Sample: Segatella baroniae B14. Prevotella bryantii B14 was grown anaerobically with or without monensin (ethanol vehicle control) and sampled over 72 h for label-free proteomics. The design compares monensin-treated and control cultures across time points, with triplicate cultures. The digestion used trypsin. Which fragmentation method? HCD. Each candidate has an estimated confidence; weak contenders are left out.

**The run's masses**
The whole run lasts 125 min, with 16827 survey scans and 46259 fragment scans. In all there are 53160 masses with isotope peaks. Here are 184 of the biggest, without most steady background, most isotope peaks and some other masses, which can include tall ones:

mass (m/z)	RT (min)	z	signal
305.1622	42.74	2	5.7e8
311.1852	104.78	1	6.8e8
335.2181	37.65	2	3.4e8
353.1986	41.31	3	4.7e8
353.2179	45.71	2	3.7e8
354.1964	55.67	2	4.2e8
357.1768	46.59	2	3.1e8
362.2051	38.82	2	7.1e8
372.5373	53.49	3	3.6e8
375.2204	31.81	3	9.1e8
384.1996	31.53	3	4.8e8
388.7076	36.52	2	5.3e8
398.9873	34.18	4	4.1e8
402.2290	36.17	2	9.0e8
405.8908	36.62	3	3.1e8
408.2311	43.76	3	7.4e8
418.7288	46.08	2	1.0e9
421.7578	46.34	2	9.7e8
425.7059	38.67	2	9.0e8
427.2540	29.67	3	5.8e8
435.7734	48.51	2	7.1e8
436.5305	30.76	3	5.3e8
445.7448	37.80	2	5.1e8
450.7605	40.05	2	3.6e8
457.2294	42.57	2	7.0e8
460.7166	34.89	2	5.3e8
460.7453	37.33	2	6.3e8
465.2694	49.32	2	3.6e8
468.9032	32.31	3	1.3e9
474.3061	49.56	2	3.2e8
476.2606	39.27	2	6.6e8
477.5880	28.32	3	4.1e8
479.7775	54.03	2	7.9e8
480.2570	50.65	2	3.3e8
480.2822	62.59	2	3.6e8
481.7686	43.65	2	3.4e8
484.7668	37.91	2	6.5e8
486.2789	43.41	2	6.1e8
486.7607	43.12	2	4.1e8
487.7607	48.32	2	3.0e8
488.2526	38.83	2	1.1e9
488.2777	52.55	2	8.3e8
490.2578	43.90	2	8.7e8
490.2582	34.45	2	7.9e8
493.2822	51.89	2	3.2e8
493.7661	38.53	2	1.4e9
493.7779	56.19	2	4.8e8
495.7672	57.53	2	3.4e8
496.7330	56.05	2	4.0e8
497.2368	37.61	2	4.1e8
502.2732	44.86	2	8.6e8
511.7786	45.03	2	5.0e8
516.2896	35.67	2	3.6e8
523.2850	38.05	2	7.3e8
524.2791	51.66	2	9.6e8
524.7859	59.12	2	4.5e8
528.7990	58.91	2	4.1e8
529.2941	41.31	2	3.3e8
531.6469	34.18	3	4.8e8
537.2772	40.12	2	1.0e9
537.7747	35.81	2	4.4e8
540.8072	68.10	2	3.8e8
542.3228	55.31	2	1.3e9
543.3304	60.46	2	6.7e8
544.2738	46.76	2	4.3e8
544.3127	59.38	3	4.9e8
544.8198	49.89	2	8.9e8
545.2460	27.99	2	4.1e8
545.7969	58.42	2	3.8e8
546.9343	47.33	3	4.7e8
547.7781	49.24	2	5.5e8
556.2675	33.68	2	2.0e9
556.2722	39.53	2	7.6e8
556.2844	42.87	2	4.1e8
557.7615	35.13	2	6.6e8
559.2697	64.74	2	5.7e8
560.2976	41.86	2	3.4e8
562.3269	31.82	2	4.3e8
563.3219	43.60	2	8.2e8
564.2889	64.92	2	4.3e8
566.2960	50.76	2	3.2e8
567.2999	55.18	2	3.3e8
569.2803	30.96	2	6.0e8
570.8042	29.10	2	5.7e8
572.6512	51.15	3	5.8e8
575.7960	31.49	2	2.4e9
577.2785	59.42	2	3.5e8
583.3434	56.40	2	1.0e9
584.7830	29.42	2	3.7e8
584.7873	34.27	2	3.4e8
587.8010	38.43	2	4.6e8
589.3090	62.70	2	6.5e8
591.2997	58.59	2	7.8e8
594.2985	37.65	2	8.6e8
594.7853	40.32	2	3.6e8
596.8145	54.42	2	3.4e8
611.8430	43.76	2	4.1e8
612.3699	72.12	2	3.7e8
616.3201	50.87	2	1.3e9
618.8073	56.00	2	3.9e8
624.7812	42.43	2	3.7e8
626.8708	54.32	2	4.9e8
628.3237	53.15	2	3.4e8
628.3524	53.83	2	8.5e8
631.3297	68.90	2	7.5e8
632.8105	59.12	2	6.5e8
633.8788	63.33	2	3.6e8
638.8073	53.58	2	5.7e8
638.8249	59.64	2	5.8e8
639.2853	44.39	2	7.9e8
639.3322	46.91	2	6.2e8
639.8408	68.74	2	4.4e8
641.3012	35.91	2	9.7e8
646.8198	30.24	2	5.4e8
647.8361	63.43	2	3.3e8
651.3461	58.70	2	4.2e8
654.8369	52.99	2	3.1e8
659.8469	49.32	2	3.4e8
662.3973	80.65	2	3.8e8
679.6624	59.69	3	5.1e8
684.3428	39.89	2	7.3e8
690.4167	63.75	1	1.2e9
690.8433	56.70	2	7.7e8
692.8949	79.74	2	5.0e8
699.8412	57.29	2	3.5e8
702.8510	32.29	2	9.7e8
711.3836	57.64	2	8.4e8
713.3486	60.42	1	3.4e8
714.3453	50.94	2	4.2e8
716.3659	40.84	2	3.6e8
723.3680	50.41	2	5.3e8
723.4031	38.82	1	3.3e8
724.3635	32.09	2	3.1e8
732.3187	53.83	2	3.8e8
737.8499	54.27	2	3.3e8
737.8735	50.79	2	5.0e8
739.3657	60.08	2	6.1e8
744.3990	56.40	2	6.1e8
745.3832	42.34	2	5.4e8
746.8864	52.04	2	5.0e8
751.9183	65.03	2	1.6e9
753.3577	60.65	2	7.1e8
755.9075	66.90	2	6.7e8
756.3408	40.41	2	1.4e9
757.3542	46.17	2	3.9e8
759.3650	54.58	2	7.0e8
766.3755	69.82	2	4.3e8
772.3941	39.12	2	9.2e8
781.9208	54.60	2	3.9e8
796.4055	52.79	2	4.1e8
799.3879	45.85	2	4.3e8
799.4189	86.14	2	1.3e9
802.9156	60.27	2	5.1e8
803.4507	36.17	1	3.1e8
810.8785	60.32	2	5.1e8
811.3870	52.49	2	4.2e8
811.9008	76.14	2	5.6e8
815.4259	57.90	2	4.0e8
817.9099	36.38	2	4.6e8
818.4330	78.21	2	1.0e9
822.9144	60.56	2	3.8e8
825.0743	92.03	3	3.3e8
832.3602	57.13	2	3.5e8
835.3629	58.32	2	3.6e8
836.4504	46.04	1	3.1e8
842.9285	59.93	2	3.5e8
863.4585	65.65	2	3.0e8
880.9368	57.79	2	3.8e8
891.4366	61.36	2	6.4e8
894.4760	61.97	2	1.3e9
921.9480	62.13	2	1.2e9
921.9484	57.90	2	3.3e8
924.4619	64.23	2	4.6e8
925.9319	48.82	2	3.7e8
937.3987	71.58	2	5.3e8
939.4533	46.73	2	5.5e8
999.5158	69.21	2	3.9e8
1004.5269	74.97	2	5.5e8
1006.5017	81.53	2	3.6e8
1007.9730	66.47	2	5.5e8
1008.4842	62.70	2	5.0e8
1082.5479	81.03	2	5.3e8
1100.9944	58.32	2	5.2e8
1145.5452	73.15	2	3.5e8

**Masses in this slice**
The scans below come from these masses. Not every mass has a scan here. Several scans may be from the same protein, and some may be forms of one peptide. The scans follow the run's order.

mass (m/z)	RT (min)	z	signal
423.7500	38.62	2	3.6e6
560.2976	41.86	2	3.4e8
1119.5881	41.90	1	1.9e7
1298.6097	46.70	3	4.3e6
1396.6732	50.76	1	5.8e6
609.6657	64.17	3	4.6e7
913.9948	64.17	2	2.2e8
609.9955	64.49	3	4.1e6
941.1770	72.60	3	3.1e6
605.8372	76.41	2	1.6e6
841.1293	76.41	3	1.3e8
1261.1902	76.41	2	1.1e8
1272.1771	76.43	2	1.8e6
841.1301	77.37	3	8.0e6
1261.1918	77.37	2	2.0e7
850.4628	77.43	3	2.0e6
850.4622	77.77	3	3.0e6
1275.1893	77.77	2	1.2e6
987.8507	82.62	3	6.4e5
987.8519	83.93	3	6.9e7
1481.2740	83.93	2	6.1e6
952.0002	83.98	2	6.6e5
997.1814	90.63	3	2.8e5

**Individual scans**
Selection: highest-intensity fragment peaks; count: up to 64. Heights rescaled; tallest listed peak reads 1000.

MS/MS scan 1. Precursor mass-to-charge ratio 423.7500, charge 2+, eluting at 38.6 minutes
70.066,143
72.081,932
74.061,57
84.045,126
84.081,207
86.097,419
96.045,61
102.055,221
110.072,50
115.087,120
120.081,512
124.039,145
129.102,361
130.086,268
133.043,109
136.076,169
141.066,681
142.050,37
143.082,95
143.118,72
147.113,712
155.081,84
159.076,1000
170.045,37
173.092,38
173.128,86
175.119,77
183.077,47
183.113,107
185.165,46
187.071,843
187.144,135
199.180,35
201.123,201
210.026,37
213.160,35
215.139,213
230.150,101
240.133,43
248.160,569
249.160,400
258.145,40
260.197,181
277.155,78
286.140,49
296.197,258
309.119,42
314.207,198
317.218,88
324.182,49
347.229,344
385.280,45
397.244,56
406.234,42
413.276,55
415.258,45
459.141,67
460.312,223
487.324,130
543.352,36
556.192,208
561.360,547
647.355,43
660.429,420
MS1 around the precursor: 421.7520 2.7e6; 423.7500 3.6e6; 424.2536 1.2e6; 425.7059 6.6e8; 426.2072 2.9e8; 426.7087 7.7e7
Annotation: y1 = 147.113, y2 = 248.160, y3 = 347.229, y4 = 460.312, y5 = 561.360, y6 = 660.429, b2 = 187.071, b3 = 286.140, y1-18 = 129.102, y1-17 = 130.086, y2-18 = 230.150, y5-18 = 543.352, a2 = 159.076, a3 = 258.145, internal VT-28 = 173.128, internal VT-18 = 183.113, internal LV-28 = 185.165, internal TL-28 = 187.144, internal VT = 201.123, internal LV = 213.160, internal TL = 215.139, internal VTL-18 = 296.197, internal VTL = 314.207, internal VTLV = 413.276, internal TLVT = 415.258, imm V = 72.081, imm T = 74.061, imm E-18 = 84.045, imm K-17 = 84.081, imm L/I = 86.097, imm E = 102.055
Best hit: GEVTLVTK
Estimated probability: 99%
From: Putative polygalacturonase (PBR_0366, D8DY17, Segatella baroniae)

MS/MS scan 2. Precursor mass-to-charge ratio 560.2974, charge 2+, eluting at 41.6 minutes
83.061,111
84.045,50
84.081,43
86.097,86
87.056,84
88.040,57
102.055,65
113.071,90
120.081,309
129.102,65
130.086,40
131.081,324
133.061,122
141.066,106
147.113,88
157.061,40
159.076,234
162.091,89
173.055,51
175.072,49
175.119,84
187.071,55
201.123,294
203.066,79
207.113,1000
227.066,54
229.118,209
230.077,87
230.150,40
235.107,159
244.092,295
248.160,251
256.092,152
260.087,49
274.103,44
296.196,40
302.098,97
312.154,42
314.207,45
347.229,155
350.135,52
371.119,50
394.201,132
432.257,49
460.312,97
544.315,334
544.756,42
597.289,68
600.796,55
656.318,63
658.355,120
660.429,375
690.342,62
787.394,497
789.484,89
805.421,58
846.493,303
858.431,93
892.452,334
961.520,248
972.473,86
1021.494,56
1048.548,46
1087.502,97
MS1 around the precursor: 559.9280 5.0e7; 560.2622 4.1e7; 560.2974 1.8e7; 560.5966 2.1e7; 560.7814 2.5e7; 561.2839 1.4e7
Compared with scan 1, this peptide measures about 273.09 Da heavier. Shared peaks include that scan's y1, y2, y3, y4 and y6.
Annotation: y1 = 147.113, y2 = 248.160, y3 = 347.229, y4 = 460.312, y6 = 660.429, y8 = 846.493, y9 = 961.520, y10 = 1048.548, b2 = 159.076, b3 = 274.103, y1-18 = 129.102, y1-17 = 130.086, y2-18 = 230.150, b2-18 = 141.066, b3-18 = 256.092, a2 = 131.081, internal SDG = 260.087, internal VTL-18 = 296.196, internal DGE = 302.098, internal VTL = 314.207, imm E-18 = 84.045, imm K-17 = 84.081, imm L/I = 86.097, imm D = 88.040, imm E = 102.055
Best hit: ASDGEVTLVTK
Estimated probability: 99%
From: Putative polygalacturonase (PBR_0366, D8DY17, Segatella baroniae)
Probably mixed in: VESFNPGGSVK (2+, m/z 560.78): b2 = 229.118, y7 = 658.355, y8 = 805.421, y9 = 892.452, y10 = 1021.494

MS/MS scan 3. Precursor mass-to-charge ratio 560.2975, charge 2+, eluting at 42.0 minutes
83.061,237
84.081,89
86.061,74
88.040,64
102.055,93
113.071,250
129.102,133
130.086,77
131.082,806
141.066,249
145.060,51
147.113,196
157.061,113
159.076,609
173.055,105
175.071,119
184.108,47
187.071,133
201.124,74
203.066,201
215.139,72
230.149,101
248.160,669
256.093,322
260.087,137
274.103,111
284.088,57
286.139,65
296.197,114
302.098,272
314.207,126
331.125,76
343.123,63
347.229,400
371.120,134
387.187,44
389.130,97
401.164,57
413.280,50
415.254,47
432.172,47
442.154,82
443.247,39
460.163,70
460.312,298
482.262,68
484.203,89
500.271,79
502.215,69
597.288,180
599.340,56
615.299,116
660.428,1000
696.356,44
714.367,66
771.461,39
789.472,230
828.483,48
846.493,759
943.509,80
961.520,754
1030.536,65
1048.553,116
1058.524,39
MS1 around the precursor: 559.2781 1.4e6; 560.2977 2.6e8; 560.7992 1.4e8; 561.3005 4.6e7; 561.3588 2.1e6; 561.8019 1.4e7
The same precursor as scan 2 and at about the same time. Recurring here: that scan's y1, y2, y3, y4, y6, y8, y9 and y10.
Annotation: y1 = 147.113, y2 = 248.160, y3 = 347.229, y4 = 460.312, y6 = 660.428, y7 = 789.472, y8 = 846.493, y9 = 961.520, y10 = 1048.553, b2 = 159.076, b3 = 274.103, b4 = 331.125, b5 = 460.163, y1-18 = 129.102, y1-17 = 130.086, y2-18 = 230.149, y7-18 = 771.461, y8-18 = 828.483, y9-18 = 943.509, y10-18 = 1030.536, b2-18 = 141.066, b3-18 = 256.093, b5-18 = 442.154, a2 = 131.082, a5 = 432.172, internal DG-28 = 145.060, internal DG = 173.055, internal SD-28 = 175.071, internal GE = 187.071, internal VT = 201.124, internal SD = 203.066, internal TL = 215.139, internal SDG = 260.087, internal DGE-18 = 284.088, internal GEV = 286.139, internal VTL-18 = 296.197, internal DGE = 302.098, internal VTL = 314.207, internal GEVT = 387.187, internal SDGE = 389.130, internal DGEV = 401.164, internal TLVT = 415.254, internal EVTL = 443.247, imm K-17 = 84.081, imm D = 88.040, imm E = 102.055
Best hit: ASDGEVTLVTK
Estimated probability: 99%
From: Putative polygalacturonase (PBR_0366, D8DY17, Segatella baroniae)

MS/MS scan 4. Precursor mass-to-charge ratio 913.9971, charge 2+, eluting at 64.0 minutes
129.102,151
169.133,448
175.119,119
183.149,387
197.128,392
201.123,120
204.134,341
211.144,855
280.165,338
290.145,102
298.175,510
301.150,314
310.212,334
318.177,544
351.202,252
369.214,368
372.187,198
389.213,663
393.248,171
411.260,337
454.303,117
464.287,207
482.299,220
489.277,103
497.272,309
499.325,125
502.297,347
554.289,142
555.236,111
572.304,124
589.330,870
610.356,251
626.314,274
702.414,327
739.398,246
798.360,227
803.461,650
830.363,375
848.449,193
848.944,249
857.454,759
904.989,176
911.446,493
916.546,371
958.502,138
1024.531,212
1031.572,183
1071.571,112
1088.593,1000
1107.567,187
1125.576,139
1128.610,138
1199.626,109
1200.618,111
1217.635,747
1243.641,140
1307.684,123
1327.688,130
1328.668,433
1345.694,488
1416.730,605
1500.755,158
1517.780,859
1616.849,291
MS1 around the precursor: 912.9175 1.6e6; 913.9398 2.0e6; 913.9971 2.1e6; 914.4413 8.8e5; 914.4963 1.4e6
Annotation: y2 = 204.134, y3 = 318.177, y4 = 389.213, y5 = 502.297, y6 = 589.330, y7 = 702.414, y8 = 803.461, y9 = 916.546, y10 = 1031.572, y11 = 1088.593, y12 = 1217.635, y13 = 1345.694, y14 = 1416.730, y15 = 1517.780, y16 = 1616.849, y17^2+ = 857.454, b2 = 211.144, b3 = 310.212, b4 = 411.260, b5 = 482.299, b6 = 610.356, b7 = 739.398, b9 = 911.446, b10 = 1024.531, b11 = 1125.576, y1-18 = 129.102, y3-17 = 301.150, y4-17 = 372.187, y6-17 = 572.304, y11-17 = 1071.571, y12-18 = 1199.626, y12-17 = 1200.618, y13-18 = 1327.688, y13-17 = 1328.668, y15-17 = 1500.755, y17-18^2+ = 848.449, y17-17^2+ = 848.944, b4-18 = 393.248, b5-18 = 464.287, b11-18 = 1107.567, b13-18 = 1307.684, a2 = 183.149, a5 = 454.303, precursor-18^2+ = 904.989, internal PV-28 = 169.133, internal PV = 197.128, internal VT = 201.123, internal PVT-18 = 280.165, internal PVT = 298.175, internal PVTA = 369.214, internal PVTAQ = 497.272, internal PVTAQE = 626.314
Best hit: IPVTAQEGDITLSLANGK
Estimated probability: 99%
From: Putative polygalacturonase (PBR_0366, D8DY17, Segatella baroniae)

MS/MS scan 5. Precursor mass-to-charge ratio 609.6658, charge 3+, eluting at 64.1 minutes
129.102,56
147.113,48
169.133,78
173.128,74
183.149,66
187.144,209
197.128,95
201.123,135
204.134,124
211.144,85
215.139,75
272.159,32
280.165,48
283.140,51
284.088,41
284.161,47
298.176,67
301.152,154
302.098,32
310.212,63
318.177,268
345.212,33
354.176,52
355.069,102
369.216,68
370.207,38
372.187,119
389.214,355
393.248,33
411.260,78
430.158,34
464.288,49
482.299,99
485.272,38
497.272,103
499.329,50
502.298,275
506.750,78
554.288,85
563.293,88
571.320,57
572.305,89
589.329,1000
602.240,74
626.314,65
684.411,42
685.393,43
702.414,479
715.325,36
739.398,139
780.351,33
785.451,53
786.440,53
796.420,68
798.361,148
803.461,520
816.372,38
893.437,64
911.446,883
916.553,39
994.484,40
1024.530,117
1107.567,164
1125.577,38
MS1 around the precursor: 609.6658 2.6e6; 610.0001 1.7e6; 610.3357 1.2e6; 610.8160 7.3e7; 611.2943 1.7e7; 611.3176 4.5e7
Same neutral mass as scan 4, at another charge and at about the same time. Recurring here: scan 4's y2, y3, y4, y5, y6, y7, y8 and y9.
Annotation: y1 = 147.113, y2 = 204.134, y3 = 318.177, y4 = 389.214, y5 = 502.298, y6 = 589.329, y7 = 702.414, y8 = 803.461, y9 = 916.553, b2 = 211.144, b3 = 310.212, b4 = 411.260, b5 = 482.299, b7 = 739.398, b8 = 796.420, b9 = 911.446, b10 = 1024.530, b11 = 1125.577, y1-18 = 129.102, y3-17 = 301.152, y4-17 = 372.187, y5-17 = 485.272, y6-18 = 571.320, y6-17 = 572.305, y7-17 = 685.393, y8-18 = 785.451, y8-17 = 786.440, b4-18 = 393.248, b5-18 = 464.288, b9-18 = 893.437, b11-18 = 1107.567, a2 = 183.149, internal PV-28 = 169.133, internal VT-28 = 173.128, internal IT-28 = 187.144, internal PV = 197.128, internal VT = 201.123, internal IT = 215.139, internal VTA = 272.159, internal PVT-18 = 280.165, internal EGD-18 = 284.088, internal PVT = 298.176, internal EGD = 302.098, internal QEGD = 430.158, internal PVTAQ = 497.272, internal PVTAQE = 626.314
Best hit: IPVTAQEGDITLSLANGK
Estimated probability: 99%
From: Putative polygalacturonase (PBR_0366, D8DY17, Segatella baroniae)

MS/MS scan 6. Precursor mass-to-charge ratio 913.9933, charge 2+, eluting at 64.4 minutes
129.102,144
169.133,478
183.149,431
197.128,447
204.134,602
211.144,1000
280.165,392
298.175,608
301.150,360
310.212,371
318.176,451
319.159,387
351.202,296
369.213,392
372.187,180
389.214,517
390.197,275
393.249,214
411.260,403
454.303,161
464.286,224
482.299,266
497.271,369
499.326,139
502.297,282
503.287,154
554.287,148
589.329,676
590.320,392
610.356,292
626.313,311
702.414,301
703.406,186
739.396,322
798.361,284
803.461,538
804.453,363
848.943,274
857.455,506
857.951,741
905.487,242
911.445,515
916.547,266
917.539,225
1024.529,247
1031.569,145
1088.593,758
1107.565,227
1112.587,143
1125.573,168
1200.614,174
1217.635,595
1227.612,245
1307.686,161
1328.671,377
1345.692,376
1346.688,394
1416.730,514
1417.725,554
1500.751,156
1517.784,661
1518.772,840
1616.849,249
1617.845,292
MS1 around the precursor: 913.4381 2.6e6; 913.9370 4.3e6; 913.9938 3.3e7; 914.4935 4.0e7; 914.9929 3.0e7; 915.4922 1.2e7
Same neutral mass as scan 5, at another charge and at about the same time. Recurring here: that scan's y2, y3, y4, y5, y6, y7, y8 and y9.
Annotation: y2 = 204.134, y3 = 318.176, y4 = 389.214, y5 = 502.297, y6 = 589.329, y7 = 702.414, y8 = 803.461, y9 = 916.547, y10 = 1031.569, y11 = 1088.593, y12 = 1217.635, y13 = 1345.692, y14 = 1416.730, y15 = 1517.784, y16 = 1616.849, y17^2+ = 857.455, b2 = 211.144, b3 = 310.212, b4 = 411.260, b5 = 482.299, b6 = 610.356, b7 = 739.396, b9 = 911.445, b10 = 1024.529, b11 = 1125.573, y1-18 = 129.102, y3-17 = 301.150, y4-17 = 372.187, y12-17 = 1200.614, y13-17 = 1328.671, y15-17 = 1500.751, y17-17^2+ = 848.943, b4-18 = 393.249, b5-18 = 464.286, b11-18 = 1107.565, b13-18 = 1307.686, a2 = 183.149, a5 = 454.303, precursor-17^2+ = 905.487, internal PV-28 = 169.133, internal PV = 197.128, internal PVT-18 = 280.165, internal PVT = 298.175, internal PVTA = 369.213, internal PVTAQ = 497.271, internal PVTAQE = 626.313, y17^2+ isotope = 857.951, y13 isotope = 1346.688, y14 isotope = 1417.725, y16 isotope = 1617.845
Best hit: IPVTAQEGDITLSLANGK
Estimated probability: 99%
From: Putative polygalacturonase (PBR_0366, D8DY17, Segatella baroniae)

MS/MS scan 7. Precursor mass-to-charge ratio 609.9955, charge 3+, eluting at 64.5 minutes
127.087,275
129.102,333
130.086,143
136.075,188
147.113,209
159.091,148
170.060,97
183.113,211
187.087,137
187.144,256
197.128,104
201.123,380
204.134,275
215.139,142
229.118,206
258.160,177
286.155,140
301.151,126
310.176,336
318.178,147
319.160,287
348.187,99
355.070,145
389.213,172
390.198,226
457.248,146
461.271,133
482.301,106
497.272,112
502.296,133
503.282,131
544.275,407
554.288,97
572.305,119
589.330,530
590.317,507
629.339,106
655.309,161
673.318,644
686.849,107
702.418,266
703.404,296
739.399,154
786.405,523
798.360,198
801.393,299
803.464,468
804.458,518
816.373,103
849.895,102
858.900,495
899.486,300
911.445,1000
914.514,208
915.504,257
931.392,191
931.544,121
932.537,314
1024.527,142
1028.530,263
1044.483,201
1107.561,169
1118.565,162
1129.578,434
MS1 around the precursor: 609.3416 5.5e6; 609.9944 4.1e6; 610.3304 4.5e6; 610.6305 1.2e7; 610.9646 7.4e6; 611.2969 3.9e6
Relative to scan 4, this peptide measures about 0.99 Da heavier. The peaks in common include that scan's b5, b7, b9, b10 and y2. Shifted by that mass: scan 4's y3 to 319.160, y4 to 390.198, y5 to 503.282, y6 to 590.317, y7 to 703.404.
Annotation: y1 = 147.113, y2 = 204.134, y3 = 319.160, y4 = 390.198, y5 = 503.282, y6 = 590.317, y7 = 703.404, y8 = 804.458, b5 = 482.301, b7 = 739.399, b9 = 911.445, b10 = 1024.527, y1-18 = 129.102, y1-17 = 130.086, y3-18 = 301.151, y4-17^2+ = 187.087, y6-18 = 572.305, b11-18 = 1107.561, internal PVTAQ = 497.272
Best hit: IPVTAQEGDITLSLAN[+0.9840]GK
Estimated probability: 70%
Other possibilities: IPVTAQEGDITLSLANGK picked at isotope +1 (prob. 10%); something else (prob. 20%)
From: Putative polygalacturonase (PBR_0366, D8DY17, Segatella baroniae), if the peptide is right

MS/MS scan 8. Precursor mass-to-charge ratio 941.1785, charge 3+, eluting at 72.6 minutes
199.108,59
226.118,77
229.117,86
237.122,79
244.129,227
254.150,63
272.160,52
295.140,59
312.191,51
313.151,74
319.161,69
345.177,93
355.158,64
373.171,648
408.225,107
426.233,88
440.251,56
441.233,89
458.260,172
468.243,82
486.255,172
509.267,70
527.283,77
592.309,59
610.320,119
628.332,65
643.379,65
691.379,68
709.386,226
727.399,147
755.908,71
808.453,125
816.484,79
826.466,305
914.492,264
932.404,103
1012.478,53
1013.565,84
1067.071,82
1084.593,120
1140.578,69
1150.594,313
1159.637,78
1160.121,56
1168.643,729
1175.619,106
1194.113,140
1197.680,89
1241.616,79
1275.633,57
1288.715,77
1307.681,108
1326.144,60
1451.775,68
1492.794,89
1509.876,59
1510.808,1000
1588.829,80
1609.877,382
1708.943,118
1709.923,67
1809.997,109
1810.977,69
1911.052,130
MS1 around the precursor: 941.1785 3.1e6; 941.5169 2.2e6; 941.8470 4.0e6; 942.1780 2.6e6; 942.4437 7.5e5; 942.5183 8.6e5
Annotation: y3 = 319.161, y6 = 643.379, y9 = 914.492, y10 = 1013.565, y11 = 1084.593, y12 = 1197.680, y15 = 1510.808, y15^2+ = 755.908, y16 = 1609.877, y17 = 1708.943, y18 = 1809.997, y19 = 1911.052, y24^2+ = 1168.643, b3 = 244.129, b4 = 373.171, b5 = 486.255, y15-18 = 1492.794, y24-18^2+ = 1159.637, y24-17^2+ = 1160.121, b3-18 = 226.118, b4-18 = 355.158, b5-18 = 468.243, a4 = 345.177, a5 = 458.260, internal PT = 199.108, internal VE = 229.117, internal PAGS = 313.151, internal PAGSI = 426.233, internal PVKN[+0.9840] = 440.251, internal PAGSIT = 527.283
Best hit: SGVEIPAGSITTVVPTDLAVSPSPVKN[+0.9840]GK
Estimated probability: 95%
From: Putative polygalacturonase (PBR_0366, D8DY17, Segatella baroniae)

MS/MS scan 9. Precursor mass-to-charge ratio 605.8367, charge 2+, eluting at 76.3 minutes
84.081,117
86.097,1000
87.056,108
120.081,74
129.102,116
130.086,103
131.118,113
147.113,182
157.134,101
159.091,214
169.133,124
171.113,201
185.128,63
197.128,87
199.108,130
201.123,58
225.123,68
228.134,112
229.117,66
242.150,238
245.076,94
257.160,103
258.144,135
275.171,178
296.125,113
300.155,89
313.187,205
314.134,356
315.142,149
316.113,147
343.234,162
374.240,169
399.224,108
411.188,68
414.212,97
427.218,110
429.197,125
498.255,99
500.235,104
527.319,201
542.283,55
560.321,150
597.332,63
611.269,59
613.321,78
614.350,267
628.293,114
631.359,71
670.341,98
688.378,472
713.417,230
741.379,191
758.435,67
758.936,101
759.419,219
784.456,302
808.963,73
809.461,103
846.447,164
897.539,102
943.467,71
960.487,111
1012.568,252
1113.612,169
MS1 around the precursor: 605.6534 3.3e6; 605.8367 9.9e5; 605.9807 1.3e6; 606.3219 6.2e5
Annotation: y1 = 147.113, y3 = 343.234, y5 = 527.319, y6 = 614.350, y7 = 713.417, y8 = 784.456, y9 = 897.539, y10 = 1012.568, y11 = 1113.612, b2 = 199.108, b3 = 314.134, b4 = 427.218, b5 = 498.255, y1-18 = 129.102, y1-17 = 130.086, b3-18 = 296.125, a2 = 171.113, a4 = 399.224, internal LA-28 = 157.134, internal PV-28 = 169.133, internal LA = 185.128, internal PV = 197.128, internal DL-28 = 201.123, internal DL = 229.117, internal AVS = 258.144, internal DLA = 300.155, imm K-17 = 84.081, imm L/I = 86.097
Best hit: PTDLAVSPSPVK
Estimated probability: 99%
From: Putative polygalacturonase (PBR_0366, D8DY17, Segatella baroniae)

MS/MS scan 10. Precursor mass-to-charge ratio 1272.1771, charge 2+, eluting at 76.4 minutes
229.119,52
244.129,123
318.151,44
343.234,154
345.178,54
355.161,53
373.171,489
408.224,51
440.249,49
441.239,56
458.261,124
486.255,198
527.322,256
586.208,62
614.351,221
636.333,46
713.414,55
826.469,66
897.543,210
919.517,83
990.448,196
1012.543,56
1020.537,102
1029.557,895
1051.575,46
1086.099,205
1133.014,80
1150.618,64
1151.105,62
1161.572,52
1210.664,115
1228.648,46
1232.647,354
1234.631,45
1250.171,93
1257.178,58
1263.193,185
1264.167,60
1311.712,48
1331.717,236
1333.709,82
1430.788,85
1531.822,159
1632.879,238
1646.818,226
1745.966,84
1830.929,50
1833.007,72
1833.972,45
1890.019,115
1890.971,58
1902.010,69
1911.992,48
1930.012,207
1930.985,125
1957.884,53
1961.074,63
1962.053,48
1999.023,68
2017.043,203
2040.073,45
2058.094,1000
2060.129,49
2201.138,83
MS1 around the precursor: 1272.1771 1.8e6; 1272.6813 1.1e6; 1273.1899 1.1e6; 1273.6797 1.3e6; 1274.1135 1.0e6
Compared with scan 9, this peptide measures about 1332.68 Da heavier. Shared peaks include scan 9's y3, y5, y6, y7 and y9. Shifted by that mass: scan 9's b3 to 1646.818 (b17 here), b5 to 1830.929 (b19 here).
Annotation: y3 = 343.234, y5 = 527.322, y6 = 614.351, y7 = 713.414, y9 = 897.543, y12 = 1232.647, y13 = 1331.717, y14 = 1430.788, y15 = 1531.822, y16 = 1632.879, y17 = 1745.966, y18 = 1833.007, y19 = 1890.019, y20 = 1961.074, y21 = 2058.094, y21^2+ = 1029.557, y22^2+ = 1086.099, y23^2+ = 1150.618, b3 = 244.129, b4 = 373.171, b5 = 486.255, b14 = 1311.712, b17 = 1646.818, b19 = 1830.929, b20 = 1930.012, b21 = 2017.043, b23 = 2201.138, b4-18 = 355.161, b7-18 = 636.333, b20-18 = 1911.992, b21-18 = 1999.023, a4 = 345.178, a5 = 458.261, a20 = 1902.010, internal VE = 229.119
Best hit: SGVEIPAGSITTVVPTDLAVSPSPVK + a sodium ion in place of a proton (+21.982 Da) (site open)
Estimated probability: 90%
From: Putative polygalacturonase (PBR_0366, D8DY17, Segatella baroniae)

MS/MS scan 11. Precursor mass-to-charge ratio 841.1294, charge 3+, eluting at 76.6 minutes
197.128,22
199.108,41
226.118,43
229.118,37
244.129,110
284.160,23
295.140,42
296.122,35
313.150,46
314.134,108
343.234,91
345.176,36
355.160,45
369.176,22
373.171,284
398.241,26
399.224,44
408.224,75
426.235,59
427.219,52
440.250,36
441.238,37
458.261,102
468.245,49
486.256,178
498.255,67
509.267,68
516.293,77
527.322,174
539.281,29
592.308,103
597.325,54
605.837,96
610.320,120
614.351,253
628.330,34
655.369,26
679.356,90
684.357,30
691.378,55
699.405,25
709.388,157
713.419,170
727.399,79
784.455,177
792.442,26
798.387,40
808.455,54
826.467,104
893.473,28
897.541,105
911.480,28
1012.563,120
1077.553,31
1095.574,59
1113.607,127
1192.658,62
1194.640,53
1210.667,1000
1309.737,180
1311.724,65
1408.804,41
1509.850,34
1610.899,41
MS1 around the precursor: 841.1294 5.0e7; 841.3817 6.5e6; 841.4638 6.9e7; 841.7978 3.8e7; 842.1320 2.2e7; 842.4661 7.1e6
Compared with scan 10, the neutral mass is about 21.97 Da lighter. The peaks in common include that scan's b4, b5, b14, y3, y5, y6, y7 and y9. Shifted by that mass: that scan's y12 to 1210.667, y13 to 1309.737, y14 to 1408.804, y15 to 1509.850, y16 to 1610.899.
Annotation: y3 = 343.234, y5 = 527.322, y6 = 614.351, y7 = 713.419, y8 = 784.455, y9 = 897.541, y10 = 1012.563, y11 = 1113.607, y12 = 1210.667, y12^2+ = 605.837, y13 = 1309.737, y13^2+ = 655.369, y14 = 1408.804, y15 = 1509.850, y16 = 1610.899, b3 = 244.129, b4 = 373.171, b5 = 486.256, b10 = 911.480, b14 = 1311.724, y6-17 = 597.325, y12-18 = 1192.658, b3-18 = 226.118, b4-18 = 355.160, b5-18 = 468.245, b10-18 = 893.473, b12-18 = 1095.574, b13-18 = 1194.640, a4 = 345.176, a5 = 458.261, internal VP = 197.128, internal PT = 199.108, internal VE = 229.118, internal VSP = 284.160, internal PTD-18 = 296.122, internal PAGS = 313.150, internal PTD = 314.134, internal SPSP = 369.176, internal GVEI = 399.224, internal PAGSI = 426.235, internal PTDL = 427.219, internal PTDLA = 498.255
Best hit: SGVEIPAGSITTVVPTDLAVSPSPVK
Estimated probability: 99%
From: Putative polygalacturonase (PBR_0366, D8DY17, Segatella baroniae)

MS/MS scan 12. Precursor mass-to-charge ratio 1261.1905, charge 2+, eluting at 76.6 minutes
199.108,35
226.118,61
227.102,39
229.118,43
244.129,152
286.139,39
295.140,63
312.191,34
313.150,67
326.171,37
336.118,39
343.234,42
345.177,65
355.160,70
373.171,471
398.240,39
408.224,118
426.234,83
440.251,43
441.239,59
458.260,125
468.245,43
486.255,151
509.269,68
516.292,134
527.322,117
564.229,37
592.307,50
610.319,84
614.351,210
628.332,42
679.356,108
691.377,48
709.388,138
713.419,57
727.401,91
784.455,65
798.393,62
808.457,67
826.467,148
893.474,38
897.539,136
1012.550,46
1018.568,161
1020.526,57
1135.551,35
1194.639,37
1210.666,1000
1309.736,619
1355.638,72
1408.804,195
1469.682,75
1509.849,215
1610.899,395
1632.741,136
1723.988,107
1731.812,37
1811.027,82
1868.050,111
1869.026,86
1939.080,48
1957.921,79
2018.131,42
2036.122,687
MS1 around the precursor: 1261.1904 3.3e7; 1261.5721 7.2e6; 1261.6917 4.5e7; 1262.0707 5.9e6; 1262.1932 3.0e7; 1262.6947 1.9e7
Same neutral mass as scan 11, at another charge and at about the same time. The peaks in common include scan 11's y7, y8, y9, y12, y13, y14, y15 and y16.
Annotation: y3 = 343.234, y5 = 527.322, y6 = 614.351, y7 = 713.419, y8 = 784.455, y9 = 897.539, y12 = 1210.666, y13 = 1309.736, y14 = 1408.804, y15 = 1509.849, y16 = 1610.899, y17 = 1723.988, y18 = 1811.027, y19 = 1868.050, y20 = 1939.080, y21 = 2036.122, y21^2+ = 1018.568, b3 = 244.129, b4 = 373.171, b5 = 486.255, b9 = 798.393, y21-18 = 2018.131, b3-18 = 226.118, b4-18 = 355.160, b5-18 = 468.245, b10-18 = 893.474, b13-18 = 1194.639, a4 = 345.177, a5 = 458.260, internal PT = 199.108, internal VE = 229.118, internal GVE = 286.139, internal PAGS = 313.150, internal PAGSI = 426.234
Best hit: SGVEIPAGSITTVVPTDLAVSPSPVK
Estimated probability: 99%
From: Putative polygalacturonase (PBR_0366, D8DY17, Segatella baroniae)

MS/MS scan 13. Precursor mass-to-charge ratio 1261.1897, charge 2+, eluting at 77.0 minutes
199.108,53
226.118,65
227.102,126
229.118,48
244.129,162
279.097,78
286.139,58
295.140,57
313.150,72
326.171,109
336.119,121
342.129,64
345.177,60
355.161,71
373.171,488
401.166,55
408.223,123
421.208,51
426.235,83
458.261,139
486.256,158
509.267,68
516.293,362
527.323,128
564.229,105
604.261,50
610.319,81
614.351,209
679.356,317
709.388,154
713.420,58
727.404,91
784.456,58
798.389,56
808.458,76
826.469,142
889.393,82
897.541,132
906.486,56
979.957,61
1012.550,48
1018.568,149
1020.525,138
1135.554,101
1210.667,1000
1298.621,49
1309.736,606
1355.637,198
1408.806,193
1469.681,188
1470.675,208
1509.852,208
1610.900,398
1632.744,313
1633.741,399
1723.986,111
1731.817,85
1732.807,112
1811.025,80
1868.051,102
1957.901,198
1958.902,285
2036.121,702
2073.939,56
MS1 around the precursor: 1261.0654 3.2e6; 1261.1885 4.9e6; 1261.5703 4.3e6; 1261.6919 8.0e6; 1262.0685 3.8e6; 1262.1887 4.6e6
Same neutral mass as scan 11, in a different charge state and at about the same time. Recurring here: scan 11's y7, y8, y9, y12, y13, y14, y15 and y16.
Annotation: y5 = 527.323, y6 = 614.351, y7 = 713.420, y8 = 784.456, y9 = 897.541, y12 = 1210.667, y13 = 1309.736, y14 = 1408.806, y15 = 1509.852, y16 = 1610.900, y17 = 1723.986, y18 = 1811.025, y19 = 1868.051, y21 = 2036.121, y21^2+ = 1018.568, b3 = 244.129, b4 = 373.171, b5 = 486.256, b3-18 = 226.118, b4-18 = 355.161, a4 = 345.177, a5 = 458.261, internal PT = 199.108, internal VE = 229.118, internal GVE = 286.139, internal PAGS = 313.150, internal PAGSI = 426.235
Best hit: SGVEIPAGSITTVVPTDLAVSPSPVK
Estimated probability: 99%
From: Putative polygalacturonase (PBR_0366, D8DY17, Segatella baroniae)

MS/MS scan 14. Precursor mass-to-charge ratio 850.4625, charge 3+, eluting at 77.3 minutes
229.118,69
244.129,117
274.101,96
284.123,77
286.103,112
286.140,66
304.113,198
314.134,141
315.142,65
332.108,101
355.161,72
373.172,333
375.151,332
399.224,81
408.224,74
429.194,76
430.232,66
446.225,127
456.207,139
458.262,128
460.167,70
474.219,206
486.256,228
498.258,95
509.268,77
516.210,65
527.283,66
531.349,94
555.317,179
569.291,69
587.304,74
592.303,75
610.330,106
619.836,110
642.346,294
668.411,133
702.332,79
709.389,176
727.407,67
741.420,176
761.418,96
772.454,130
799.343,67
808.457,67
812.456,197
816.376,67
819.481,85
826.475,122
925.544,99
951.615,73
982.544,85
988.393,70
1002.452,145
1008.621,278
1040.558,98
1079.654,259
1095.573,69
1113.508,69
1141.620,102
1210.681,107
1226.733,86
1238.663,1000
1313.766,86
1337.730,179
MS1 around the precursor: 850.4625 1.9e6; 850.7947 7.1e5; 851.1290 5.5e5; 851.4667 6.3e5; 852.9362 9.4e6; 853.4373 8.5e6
Compared with scan 12, the neutral mass is about 28.00 Da heavier. Shared peaks include that scan's b3, b4 and b5. Shifted by that mass: scan 12's y5 to 555.317, y6 to 642.346, y7 to 741.420, y8 to 812.456, y9 to 925.544.
Annotation: y4 = 458.262, y5 = 555.317, y6 = 642.346, y7 = 741.420, y8 = 812.456, y9 = 925.544, y10 = 1040.558, y11 = 1141.620, y12 = 1238.663, y12^2+ = 619.836, y13 = 1337.730, b3 = 244.129, b4 = 373.172, b5 = 486.256, b4-18 = 355.161, b12-18 = 1095.573, internal GVE = 286.140, internal PTD = 314.134, internal GVEI = 399.224, internal PTDLA = 498.258, internal PAGSIT = 527.283
Best hit: SGVEIPAGSITTVVPTDLAVSPS[+27.9949]PVK
Estimated probability: 85%
Other possibilities: something else (prob. 15%)
From: Putative polygalacturonase (PBR_0366, D8DY17, Segatella baroniae)

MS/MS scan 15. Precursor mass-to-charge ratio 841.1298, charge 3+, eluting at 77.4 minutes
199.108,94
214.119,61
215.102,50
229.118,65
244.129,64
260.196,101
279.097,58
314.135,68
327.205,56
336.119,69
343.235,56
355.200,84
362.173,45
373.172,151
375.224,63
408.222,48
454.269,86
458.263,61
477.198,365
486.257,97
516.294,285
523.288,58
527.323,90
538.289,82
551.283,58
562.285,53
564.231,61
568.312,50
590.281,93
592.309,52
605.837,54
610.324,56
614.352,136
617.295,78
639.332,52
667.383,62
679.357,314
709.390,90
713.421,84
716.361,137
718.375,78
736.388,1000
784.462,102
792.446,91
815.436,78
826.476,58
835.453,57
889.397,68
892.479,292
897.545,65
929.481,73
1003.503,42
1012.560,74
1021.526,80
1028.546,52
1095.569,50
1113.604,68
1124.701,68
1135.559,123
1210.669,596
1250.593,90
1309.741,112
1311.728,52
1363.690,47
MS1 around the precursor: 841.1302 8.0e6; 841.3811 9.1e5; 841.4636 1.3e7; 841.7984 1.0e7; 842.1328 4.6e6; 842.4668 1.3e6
The same neutral mass as scan 12, at another charge. Shared peaks include that scan's y3, y5, y6, y7, y8, y9, y12 and y13.
Annotation: y3 = 343.235, y5 = 527.323, y6 = 614.352, y7 = 713.421, y8 = 784.462, y9 = 897.545, y10 = 1012.560, y11 = 1113.604, y12 = 1210.669, y12^2+ = 605.837, y13 = 1309.741, b3 = 244.129, b4 = 373.172, b5 = 486.257, b14 = 1311.728, b12-18 = 1095.569, a5 = 458.263, precursor-17^3+ = 835.453, internal PTD = 314.135, internal AVSP = 355.200
Best hit: SGVEIPAGSITTVVPTDLAVSPSPVK
Estimated probability: 99%
From: Putative polygalacturonase (PBR_0366, D8DY17, Segatella baroniae)
Probably mixed in: VDFPTGVVNVELDNEGVPTYDIK (3+, m/z 840.75): b2 = 215.102, y2 = 260.196, b3 = 362.173, y3 = 375.224, y4 = 538.289, b6 = 617.295, y5 = 639.332, b7 = 716.361, y6 = 736.388, b8 = 815.436, y8 = 892.479, b9 = 929.481, y9 = 1021.526, b10 = 1028.546, y10 = 1135.559, y11 = 1250.593

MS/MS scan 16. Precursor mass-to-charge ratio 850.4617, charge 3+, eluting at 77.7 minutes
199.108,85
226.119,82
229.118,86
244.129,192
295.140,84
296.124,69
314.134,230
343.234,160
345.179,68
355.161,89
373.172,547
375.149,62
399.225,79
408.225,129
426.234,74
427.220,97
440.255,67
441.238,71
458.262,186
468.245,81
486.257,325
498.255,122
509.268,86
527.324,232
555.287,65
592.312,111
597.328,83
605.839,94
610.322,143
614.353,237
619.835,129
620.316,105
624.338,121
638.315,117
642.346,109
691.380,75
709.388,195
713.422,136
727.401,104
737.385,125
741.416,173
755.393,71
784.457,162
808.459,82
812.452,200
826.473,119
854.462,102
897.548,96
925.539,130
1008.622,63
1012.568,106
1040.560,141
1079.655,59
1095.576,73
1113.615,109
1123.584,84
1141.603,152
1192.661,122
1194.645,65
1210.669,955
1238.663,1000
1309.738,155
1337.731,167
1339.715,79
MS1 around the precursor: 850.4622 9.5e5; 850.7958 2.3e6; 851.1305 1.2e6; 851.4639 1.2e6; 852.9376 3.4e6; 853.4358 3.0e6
Annotation: y3 = 343.234, y5 = 527.324, y6 = 614.353, y7 = 713.422, y8 = 784.457, y9 = 897.548, y10 = 1012.568, y11 = 1113.615, y12 = 1210.669, y12^2+ = 605.839, y13 = 1309.738, b3 = 244.129, b4 = 373.172, b5 = 486.257, b14 = 1339.715, y6-17 = 597.328, y12-18 = 1192.661, y24-17^2+ = 1194.645, b3-18 = 226.119, b4-18 = 355.161, b5-18 = 468.245, a4 = 345.179, a5 = 458.262, internal PT = 199.108, internal VE = 229.118, internal PTD-18 = 296.124, internal PTD = 314.134, internal GVEI = 399.225, internal PTDL = 427.220, internal PTDLA = 498.255
Best hit: SGVEIPAGS[+27.9949]ITTVVPTDLAVSPSPVK
Estimated probability: 30%
Other possibilities: SGVEIPAGSITTVVPTDLAVS[+27.9949]PSPVK (prob. 15%); SGVEIPAGSITT[+27.9949]VVPTDLAVSPSPVK (prob. 10%); SGVEIPAGSIT[+27.9949]TVVPTDLAVSPSPVK (prob. 10%); something else (prob. 35%)
From: Putative polygalacturonase (PBR_0366, D8DY17, Segatella baroniae), if the peptide is right

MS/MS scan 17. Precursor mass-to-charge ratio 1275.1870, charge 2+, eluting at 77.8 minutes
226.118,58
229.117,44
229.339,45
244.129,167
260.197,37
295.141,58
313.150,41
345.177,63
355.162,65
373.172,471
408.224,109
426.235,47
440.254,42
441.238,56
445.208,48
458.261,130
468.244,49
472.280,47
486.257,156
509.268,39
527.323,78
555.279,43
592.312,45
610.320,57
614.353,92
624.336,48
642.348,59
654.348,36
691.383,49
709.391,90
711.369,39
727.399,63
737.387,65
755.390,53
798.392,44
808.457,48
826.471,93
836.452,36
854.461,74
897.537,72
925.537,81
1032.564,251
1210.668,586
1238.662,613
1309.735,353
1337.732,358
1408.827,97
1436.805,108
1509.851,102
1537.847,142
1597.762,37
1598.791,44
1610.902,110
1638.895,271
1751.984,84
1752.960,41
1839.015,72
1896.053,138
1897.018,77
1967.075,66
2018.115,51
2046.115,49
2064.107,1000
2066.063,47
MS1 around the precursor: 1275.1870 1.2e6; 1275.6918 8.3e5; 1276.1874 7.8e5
The same neutral mass as scan 14, at another charge and at about the same time. Shared peaks include that scan's b3, b4, b5, y4, y6, y9, y12 and y13.
Annotation: y4 = 458.261, y6 = 642.348, y9 = 925.537, y12 = 1238.662, y13 = 1337.732, y14 = 1436.805, y15 = 1537.847, y16 = 1638.895, y17 = 1751.984, y18 = 1839.015, y19 = 1896.053, y20 = 1967.075, y21 = 2064.107, y21^2+ = 1032.564, b3 = 244.129, b4 = 373.172, b5 = 486.257, b7 = 654.348, b8 = 711.369, b9 = 798.392, y4-18 = 440.254, y4-17 = 441.238, y6-18 = 624.336, y21-18 = 2046.115, b3-18 = 226.118, b4-18 = 355.162, b5-18 = 468.244, a4 = 345.177, internal VE = 229.117, internal PAGS = 313.150, internal PAGSI = 426.235
Best hit: SGVEIPAGSITTVVPTDLAVSPS[+27.9949]PVK
Estimated probability: 55%
Other possibilities: SGVEIPAGSITTVVPTDLAVS[+27.9949]PSPVK (prob. 30%); something else (prob. 15%)
From: Putative polygalacturonase (PBR_0366, D8DY17, Segatella baroniae)

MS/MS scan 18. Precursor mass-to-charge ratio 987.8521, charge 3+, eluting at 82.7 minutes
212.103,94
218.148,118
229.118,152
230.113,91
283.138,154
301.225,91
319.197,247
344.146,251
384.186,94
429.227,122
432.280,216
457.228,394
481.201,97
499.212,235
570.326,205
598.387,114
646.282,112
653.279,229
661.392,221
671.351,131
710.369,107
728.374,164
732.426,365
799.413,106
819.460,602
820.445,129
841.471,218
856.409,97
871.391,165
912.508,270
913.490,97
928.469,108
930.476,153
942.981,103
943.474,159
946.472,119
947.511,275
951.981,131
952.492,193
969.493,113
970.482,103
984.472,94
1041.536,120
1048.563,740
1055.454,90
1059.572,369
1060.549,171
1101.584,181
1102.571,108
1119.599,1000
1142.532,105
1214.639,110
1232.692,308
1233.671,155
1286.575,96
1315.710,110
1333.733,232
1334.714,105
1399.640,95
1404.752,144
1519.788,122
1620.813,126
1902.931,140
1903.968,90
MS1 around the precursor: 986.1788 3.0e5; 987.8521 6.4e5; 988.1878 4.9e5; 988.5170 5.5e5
Annotation: y2 = 218.148, y3 = 319.197, y4 = 432.280, y6 = 661.392, y7 = 732.426, y8 = 819.460, y9 = 947.511, y10 = 1048.563, y11 = 1119.599, y12 = 1232.692, y13 = 1333.733, y14 = 1404.752, y15 = 1519.788, y16 = 1620.813, y19^2+ = 951.981, b2 = 229.118, b3 = 344.146, b4 = 457.228, b6 = 671.351, b7 = 728.374, b8 = 841.471, b9 = 912.508, b10 = 1059.572, y9-17 = 930.476, y11-18 = 1101.584, y11-17 = 1102.571, y13-18 = 1315.710, y19-18^2+ = 942.981, y19-17^2+ = 943.474, b7-18 = 710.369, internal PN = 212.103, internal TQ = 230.113, internal PNA = 283.138, internal PNAT = 384.186, internal PNATD = 499.212
Best hit: DLDLITGIAFPNATDATIATQSATQITAK
Estimated probability: 99%
From: Putative polygalacturonase (PBR_0366, D8DY17, Segatella baroniae)

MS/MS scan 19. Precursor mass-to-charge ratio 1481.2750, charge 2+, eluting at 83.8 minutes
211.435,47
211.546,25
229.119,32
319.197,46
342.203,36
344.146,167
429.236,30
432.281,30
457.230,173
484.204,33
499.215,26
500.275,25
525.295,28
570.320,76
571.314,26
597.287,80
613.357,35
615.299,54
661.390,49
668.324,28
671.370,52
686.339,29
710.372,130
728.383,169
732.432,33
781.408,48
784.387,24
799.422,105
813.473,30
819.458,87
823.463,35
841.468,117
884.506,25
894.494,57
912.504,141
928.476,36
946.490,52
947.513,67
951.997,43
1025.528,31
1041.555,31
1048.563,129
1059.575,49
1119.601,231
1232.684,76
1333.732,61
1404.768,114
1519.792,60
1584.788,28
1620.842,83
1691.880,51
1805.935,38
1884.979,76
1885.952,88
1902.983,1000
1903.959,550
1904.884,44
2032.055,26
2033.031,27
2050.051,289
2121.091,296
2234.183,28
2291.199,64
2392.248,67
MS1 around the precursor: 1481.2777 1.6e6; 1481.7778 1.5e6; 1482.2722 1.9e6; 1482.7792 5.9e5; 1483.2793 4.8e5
The same neutral mass as scan 18, in a different charge state. The peaks in common include scan 18's y10, y11, y12, y13, y14, y15, y16 and y19^2+.
Annotation: y3 = 319.197, y4 = 432.281, y6 = 661.390, y7 = 732.432, y8 = 819.458, y9 = 947.513, y10 = 1048.563, y11 = 1119.601, y12 = 1232.684, y13 = 1333.732, y14 = 1404.768, y15 = 1519.792, y16 = 1620.842, y17 = 1691.880, y18 = 1805.935, y19 = 1902.983, y19^2+ = 951.997, y20 = 2050.051, y20^2+ = 1025.528, y21 = 2121.091, y22 = 2234.183, y23 = 2291.199, y24 = 2392.248, b2 = 229.119, b3 = 344.146, b4 = 457.230, b5 = 570.320, b6 = 671.370, b7 = 728.383, b8 = 841.468, b9 = 912.504, b10 = 1059.575, y19-18 = 1884.979, y19-17 = 1885.952, y20-18 = 2032.055, y20-17 = 2033.031, b7-18 = 710.372, b8-18 = 823.463, b9-18 = 894.494, b10-18 = 1041.555, a4 = 429.236, a8 = 813.473, a9 = 884.506, internal LDL = 342.203, internal PNATD = 499.215
Best hit: DLDLITGIAFPNATDATIATQSATQITAK
Estimated probability: 99%
From: Putative polygalacturonase (PBR_0366, D8DY17, Segatella baroniae)

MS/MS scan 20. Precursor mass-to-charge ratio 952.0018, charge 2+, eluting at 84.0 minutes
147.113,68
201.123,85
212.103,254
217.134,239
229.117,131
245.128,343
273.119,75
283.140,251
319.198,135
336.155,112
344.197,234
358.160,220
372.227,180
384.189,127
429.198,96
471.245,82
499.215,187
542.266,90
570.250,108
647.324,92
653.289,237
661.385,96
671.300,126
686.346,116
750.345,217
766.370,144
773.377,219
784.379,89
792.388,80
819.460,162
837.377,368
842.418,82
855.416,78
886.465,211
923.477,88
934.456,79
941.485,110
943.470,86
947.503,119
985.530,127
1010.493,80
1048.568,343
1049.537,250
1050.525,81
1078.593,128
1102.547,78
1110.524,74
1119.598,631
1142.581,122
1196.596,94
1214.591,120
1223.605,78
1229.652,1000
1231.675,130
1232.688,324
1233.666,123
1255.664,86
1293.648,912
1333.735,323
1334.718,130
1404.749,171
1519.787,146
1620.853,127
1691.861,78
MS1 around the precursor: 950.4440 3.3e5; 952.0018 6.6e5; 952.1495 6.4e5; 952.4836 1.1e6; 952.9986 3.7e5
Relative to scan 18, the neutral mass is about 1058.55 Da lighter. The peaks in common include scan 18's y8, y9, y10, y11, y12, y13, y14 and y15.
Annotation: y1 = 147.113, y3 = 319.198, y6 = 661.385, y8 = 819.460, y9 = 947.503, y10 = 1048.568, y11 = 1119.598, y12 = 1232.688, y13 = 1333.735, y14 = 1404.749, y15 = 1519.787, y16 = 1620.853, y17 = 1691.861, b2 = 212.103, b3 = 283.140, b4 = 384.189, b5 = 499.215, b6 = 570.250, b7 = 671.300, b8 = 784.379, b9 = 855.416, y2-17 = 201.123, b7-18 = 653.289, b8-18 = 766.370, precursor-17^2+ = 943.470
Best hit: PNATDATIATQSATQITAK
Estimated probability: 90%
From: Putative polygalacturonase (PBR_0366, D8DY17, Segatella baroniae)

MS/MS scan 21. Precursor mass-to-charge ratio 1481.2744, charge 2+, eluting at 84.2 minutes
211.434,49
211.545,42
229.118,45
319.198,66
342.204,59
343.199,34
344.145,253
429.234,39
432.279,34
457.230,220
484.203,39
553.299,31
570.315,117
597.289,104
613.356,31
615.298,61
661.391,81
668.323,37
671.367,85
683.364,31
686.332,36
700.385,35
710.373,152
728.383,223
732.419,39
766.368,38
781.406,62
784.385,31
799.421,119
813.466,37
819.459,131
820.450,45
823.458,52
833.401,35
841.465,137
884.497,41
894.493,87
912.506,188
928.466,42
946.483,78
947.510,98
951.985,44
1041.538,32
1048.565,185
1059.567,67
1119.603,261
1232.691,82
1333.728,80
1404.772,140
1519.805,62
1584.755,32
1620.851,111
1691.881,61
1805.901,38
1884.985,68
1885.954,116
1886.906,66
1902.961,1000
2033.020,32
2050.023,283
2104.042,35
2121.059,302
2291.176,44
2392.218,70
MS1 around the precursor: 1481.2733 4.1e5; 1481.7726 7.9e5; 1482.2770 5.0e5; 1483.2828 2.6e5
Same neutral mass as scan 18, in a different charge state, but 2 min later. Shared peaks include scan 18's y9, y10, y11, y12, y13, y14, y15 and y19^2+.
Annotation: y3 = 319.198, y4 = 432.279, y6 = 661.391, y7 = 732.419, y8 = 819.459, y9 = 947.510, y10 = 1048.565, y11 = 1119.603, y12 = 1232.691, y13 = 1333.728, y14 = 1404.772, y15 = 1519.805, y16 = 1620.851, y17 = 1691.881, y18 = 1805.901, y19 = 1902.961, y19^2+ = 951.985, y20 = 2050.023, y21 = 2121.059, y23 = 2291.176, y24 = 2392.218, b2 = 229.118, b3 = 344.145, b4 = 457.230, b5 = 570.315, b6 = 671.367, b7 = 728.383, b8 = 841.465, b9 = 912.506, b10 = 1059.567, y19-18 = 1884.985, y19-17 = 1885.954, y20-17 = 2033.020, y21-17 = 2104.042, b7-18 = 710.373, b8-18 = 823.458, b9-18 = 894.493, a4 = 429.234, a7 = 700.385, internal LDL = 342.204, internal TQI = 343.199
Best hit: DLDLITGIAFPNATDATIATQSATQITAK
Estimated probability: 99%
From: Putative polygalacturonase (PBR_0366, D8DY17, Segatella baroniae)

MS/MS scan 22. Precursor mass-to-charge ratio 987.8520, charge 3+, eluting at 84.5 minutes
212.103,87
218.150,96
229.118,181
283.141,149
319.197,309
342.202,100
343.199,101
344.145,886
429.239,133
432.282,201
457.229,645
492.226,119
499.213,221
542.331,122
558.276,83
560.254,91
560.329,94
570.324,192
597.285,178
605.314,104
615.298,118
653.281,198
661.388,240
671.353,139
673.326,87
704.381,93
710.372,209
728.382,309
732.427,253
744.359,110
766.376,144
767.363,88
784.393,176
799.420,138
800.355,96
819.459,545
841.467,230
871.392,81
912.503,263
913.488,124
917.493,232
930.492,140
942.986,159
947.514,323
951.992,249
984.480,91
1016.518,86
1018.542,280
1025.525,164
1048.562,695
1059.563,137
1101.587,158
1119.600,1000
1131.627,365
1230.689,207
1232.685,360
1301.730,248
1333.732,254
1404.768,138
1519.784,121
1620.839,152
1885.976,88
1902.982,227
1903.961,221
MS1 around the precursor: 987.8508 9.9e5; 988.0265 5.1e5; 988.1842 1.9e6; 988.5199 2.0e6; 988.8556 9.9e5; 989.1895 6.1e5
The same neutral mass as scan 21, at another charge and at about the same time. Recurring here: that scan's y11, y12, y13, y14, y15, y16, y19 and y19^2+.
Annotation: y2 = 218.150, y3 = 319.197, y4 = 432.282, y6 = 661.388, y7 = 732.427, y8 = 819.459, y9 = 947.514, y10 = 1048.562, y11 = 1119.600, y12 = 1232.685, y13 = 1333.732, y14 = 1404.768, y15 = 1519.784, y16 = 1620.839, y19 = 1902.982, y19^2+ = 951.992, y20^2+ = 1025.525, b2 = 229.118, b3 = 344.145, b4 = 457.229, b7 = 728.382, b8 = 841.467, b9 = 912.503, b10 = 1059.563, y5-18 = 542.331, y9-17 = 930.492, y11-18 = 1101.587, y19-18^2+ = 942.986, y20-18^2+ = 1016.518, b7-18 = 710.372, internal PN = 212.103, internal PNA = 283.141, internal LDL = 342.202, internal TQI = 343.199, internal PNATD = 499.213
Best hit: DLDLITGIAFPNATDATIATQSATQITAK
Estimated probability: 99%
From: Putative polygalacturonase (PBR_0366, D8DY17, Segatella baroniae)

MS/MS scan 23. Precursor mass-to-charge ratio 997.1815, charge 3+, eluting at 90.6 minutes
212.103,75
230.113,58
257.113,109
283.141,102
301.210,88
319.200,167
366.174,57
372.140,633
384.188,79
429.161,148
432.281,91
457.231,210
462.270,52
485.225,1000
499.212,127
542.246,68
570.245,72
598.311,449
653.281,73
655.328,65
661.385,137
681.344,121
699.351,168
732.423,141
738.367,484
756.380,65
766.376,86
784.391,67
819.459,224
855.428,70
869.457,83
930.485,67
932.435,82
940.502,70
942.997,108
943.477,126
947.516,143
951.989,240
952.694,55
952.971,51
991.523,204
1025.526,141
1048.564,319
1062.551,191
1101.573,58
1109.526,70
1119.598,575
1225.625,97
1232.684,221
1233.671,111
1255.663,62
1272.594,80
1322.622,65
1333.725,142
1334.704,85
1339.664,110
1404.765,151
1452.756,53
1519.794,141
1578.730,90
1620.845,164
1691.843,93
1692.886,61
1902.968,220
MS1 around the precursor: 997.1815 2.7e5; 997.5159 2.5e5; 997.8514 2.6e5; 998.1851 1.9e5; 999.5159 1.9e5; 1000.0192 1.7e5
Against scan 19, this peptide measures about 27.99 Da heavier. Recurring here: that scan's y12, y13, y14, y15, y16, y19, y19^2+ and y20^2+. Moved by the same mass: scan 19's b2 to 257.113, b3 to 372.140, b4 to 485.225, b5 to 598.311, b6 to 699.351.
Annotation: y3 = 319.200, y4 = 432.281, y6 = 661.385, y7 = 732.423, y8 = 819.459, y9 = 947.516, y10 = 1048.564, y11 = 1119.598, y12 = 1232.684, y13 = 1333.725, y14 = 1404.765, y15 = 1519.794, y16 = 1620.845, y19 = 1902.968, y19^2+ = 951.989, y20^2+ = 1025.526, b2 = 257.113, b3 = 372.140, b4 = 485.225, b5 = 598.311, b6 = 699.351, b7 = 756.380, b8 = 869.457, b9 = 940.502, y9-17 = 930.485, y11-18 = 1101.573, y19-18^2+ = 942.997, y19-17^2+ = 943.477, b6-18 = 681.344, b7-18 = 738.367, a4 = 457.231, internal PN = 212.103, internal TQ = 230.113, internal PNA = 283.141, internal PNAT = 384.188, internal PNATD = 499.212
Best hit: [+27.9949]-DLDLITGIAFPNATDATIATQSATQITAK
Estimated probability: 90%
From: Putative polygalacturonase (PBR_0366, D8DY17, Segatella baroniae)

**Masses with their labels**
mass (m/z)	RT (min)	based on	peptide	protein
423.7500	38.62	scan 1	GEVTLVTK	Putative polygalacturonase (D8DY17)
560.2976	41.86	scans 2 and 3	ASDGEVTLVTK	Putative polygalacturonase (D8DY17)
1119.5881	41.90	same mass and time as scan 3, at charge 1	ASDGEVTLVTK	Putative polygalacturonase (D8DY17)
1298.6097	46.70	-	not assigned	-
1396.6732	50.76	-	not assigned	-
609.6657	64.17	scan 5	IPVTAQEGDITLSLANGK	Putative polygalacturonase (D8DY17)
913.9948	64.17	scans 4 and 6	IPVTAQEGDITLSLANGK	Putative polygalacturonase (D8DY17)
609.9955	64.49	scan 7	IPVTAQEGDITLSLAN[+0.9840]GK (uncertain)	Putative polygalacturonase (D8DY17), if the peptide is right
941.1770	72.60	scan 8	SGVEIPAGSITTVVPTDLAVSPSPVKN[+0.9840]GK	Putative polygalacturonase (D8DY17)
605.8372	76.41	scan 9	PTDLAVSPSPVK	Putative polygalacturonase (D8DY17)
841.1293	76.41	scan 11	SGVEIPAGSITTVVPTDLAVSPSPVK	Putative polygalacturonase (D8DY17)
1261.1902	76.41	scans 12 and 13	SGVEIPAGSITTVVPTDLAVSPSPVK	Putative polygalacturonase (D8DY17)
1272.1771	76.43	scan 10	SGVEIPAGSITTVVPTDLAVSPSPVK plus a sodium ion in place of a proton (+21.982 Da), site not determined	Putative polygalacturonase (D8DY17)
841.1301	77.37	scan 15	SGVEIPAGSITTVVPTDLAVSPSPVK	Putative polygalacturonase (D8DY17)
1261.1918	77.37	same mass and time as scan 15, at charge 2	SGVEIPAGSITTVVPTDLAVSPSPVK	Putative polygalacturonase (D8DY17)
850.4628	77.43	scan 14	SGVEIPAGSITTVVPTDLAVSPS[+27.9949]PVK	Putative polygalacturonase (D8DY17)
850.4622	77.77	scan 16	SGVEIPAGS[+27.9949]ITTVVPTDLAVSPSPVK (only a guess)	Putative polygalacturonase (D8DY17), if the peptide is right
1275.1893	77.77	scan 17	SGVEIPAGSITTVVPTDLAVSPS[+27.9949]PVK (site uncertain)	Putative polygalacturonase (D8DY17)
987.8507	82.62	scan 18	DLDLITGIAFPNATDATIATQSATQITAK	Putative polygalacturonase (D8DY17)
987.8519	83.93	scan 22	DLDLITGIAFPNATDATIATQSATQITAK	Putative polygalacturonase (D8DY17)
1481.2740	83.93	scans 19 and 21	DLDLITGIAFPNATDATIATQSATQITAK	Putative polygalacturonase (D8DY17)
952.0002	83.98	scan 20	PNATDATIATQSATQITAK	Putative polygalacturonase (D8DY17)
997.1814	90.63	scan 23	[+27.9949]-DLDLITGIAFPNATDATIATQSATQITAK	Putative polygalacturonase (D8DY17)

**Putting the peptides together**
- Scans 1, 2, 3, 4, 5, 6, 8, 9, 10, 11, 12, 13, 14, 15, 17, 18, 19, 20, 21, 22 and 23: 8 peptides of Putative polygalacturonase (PBR_0366, D8DY17, Segatella baroniae). These scans cover residues 273-312 and 320-366 of its 654 residues. Scans 7 and 16 may belong here too.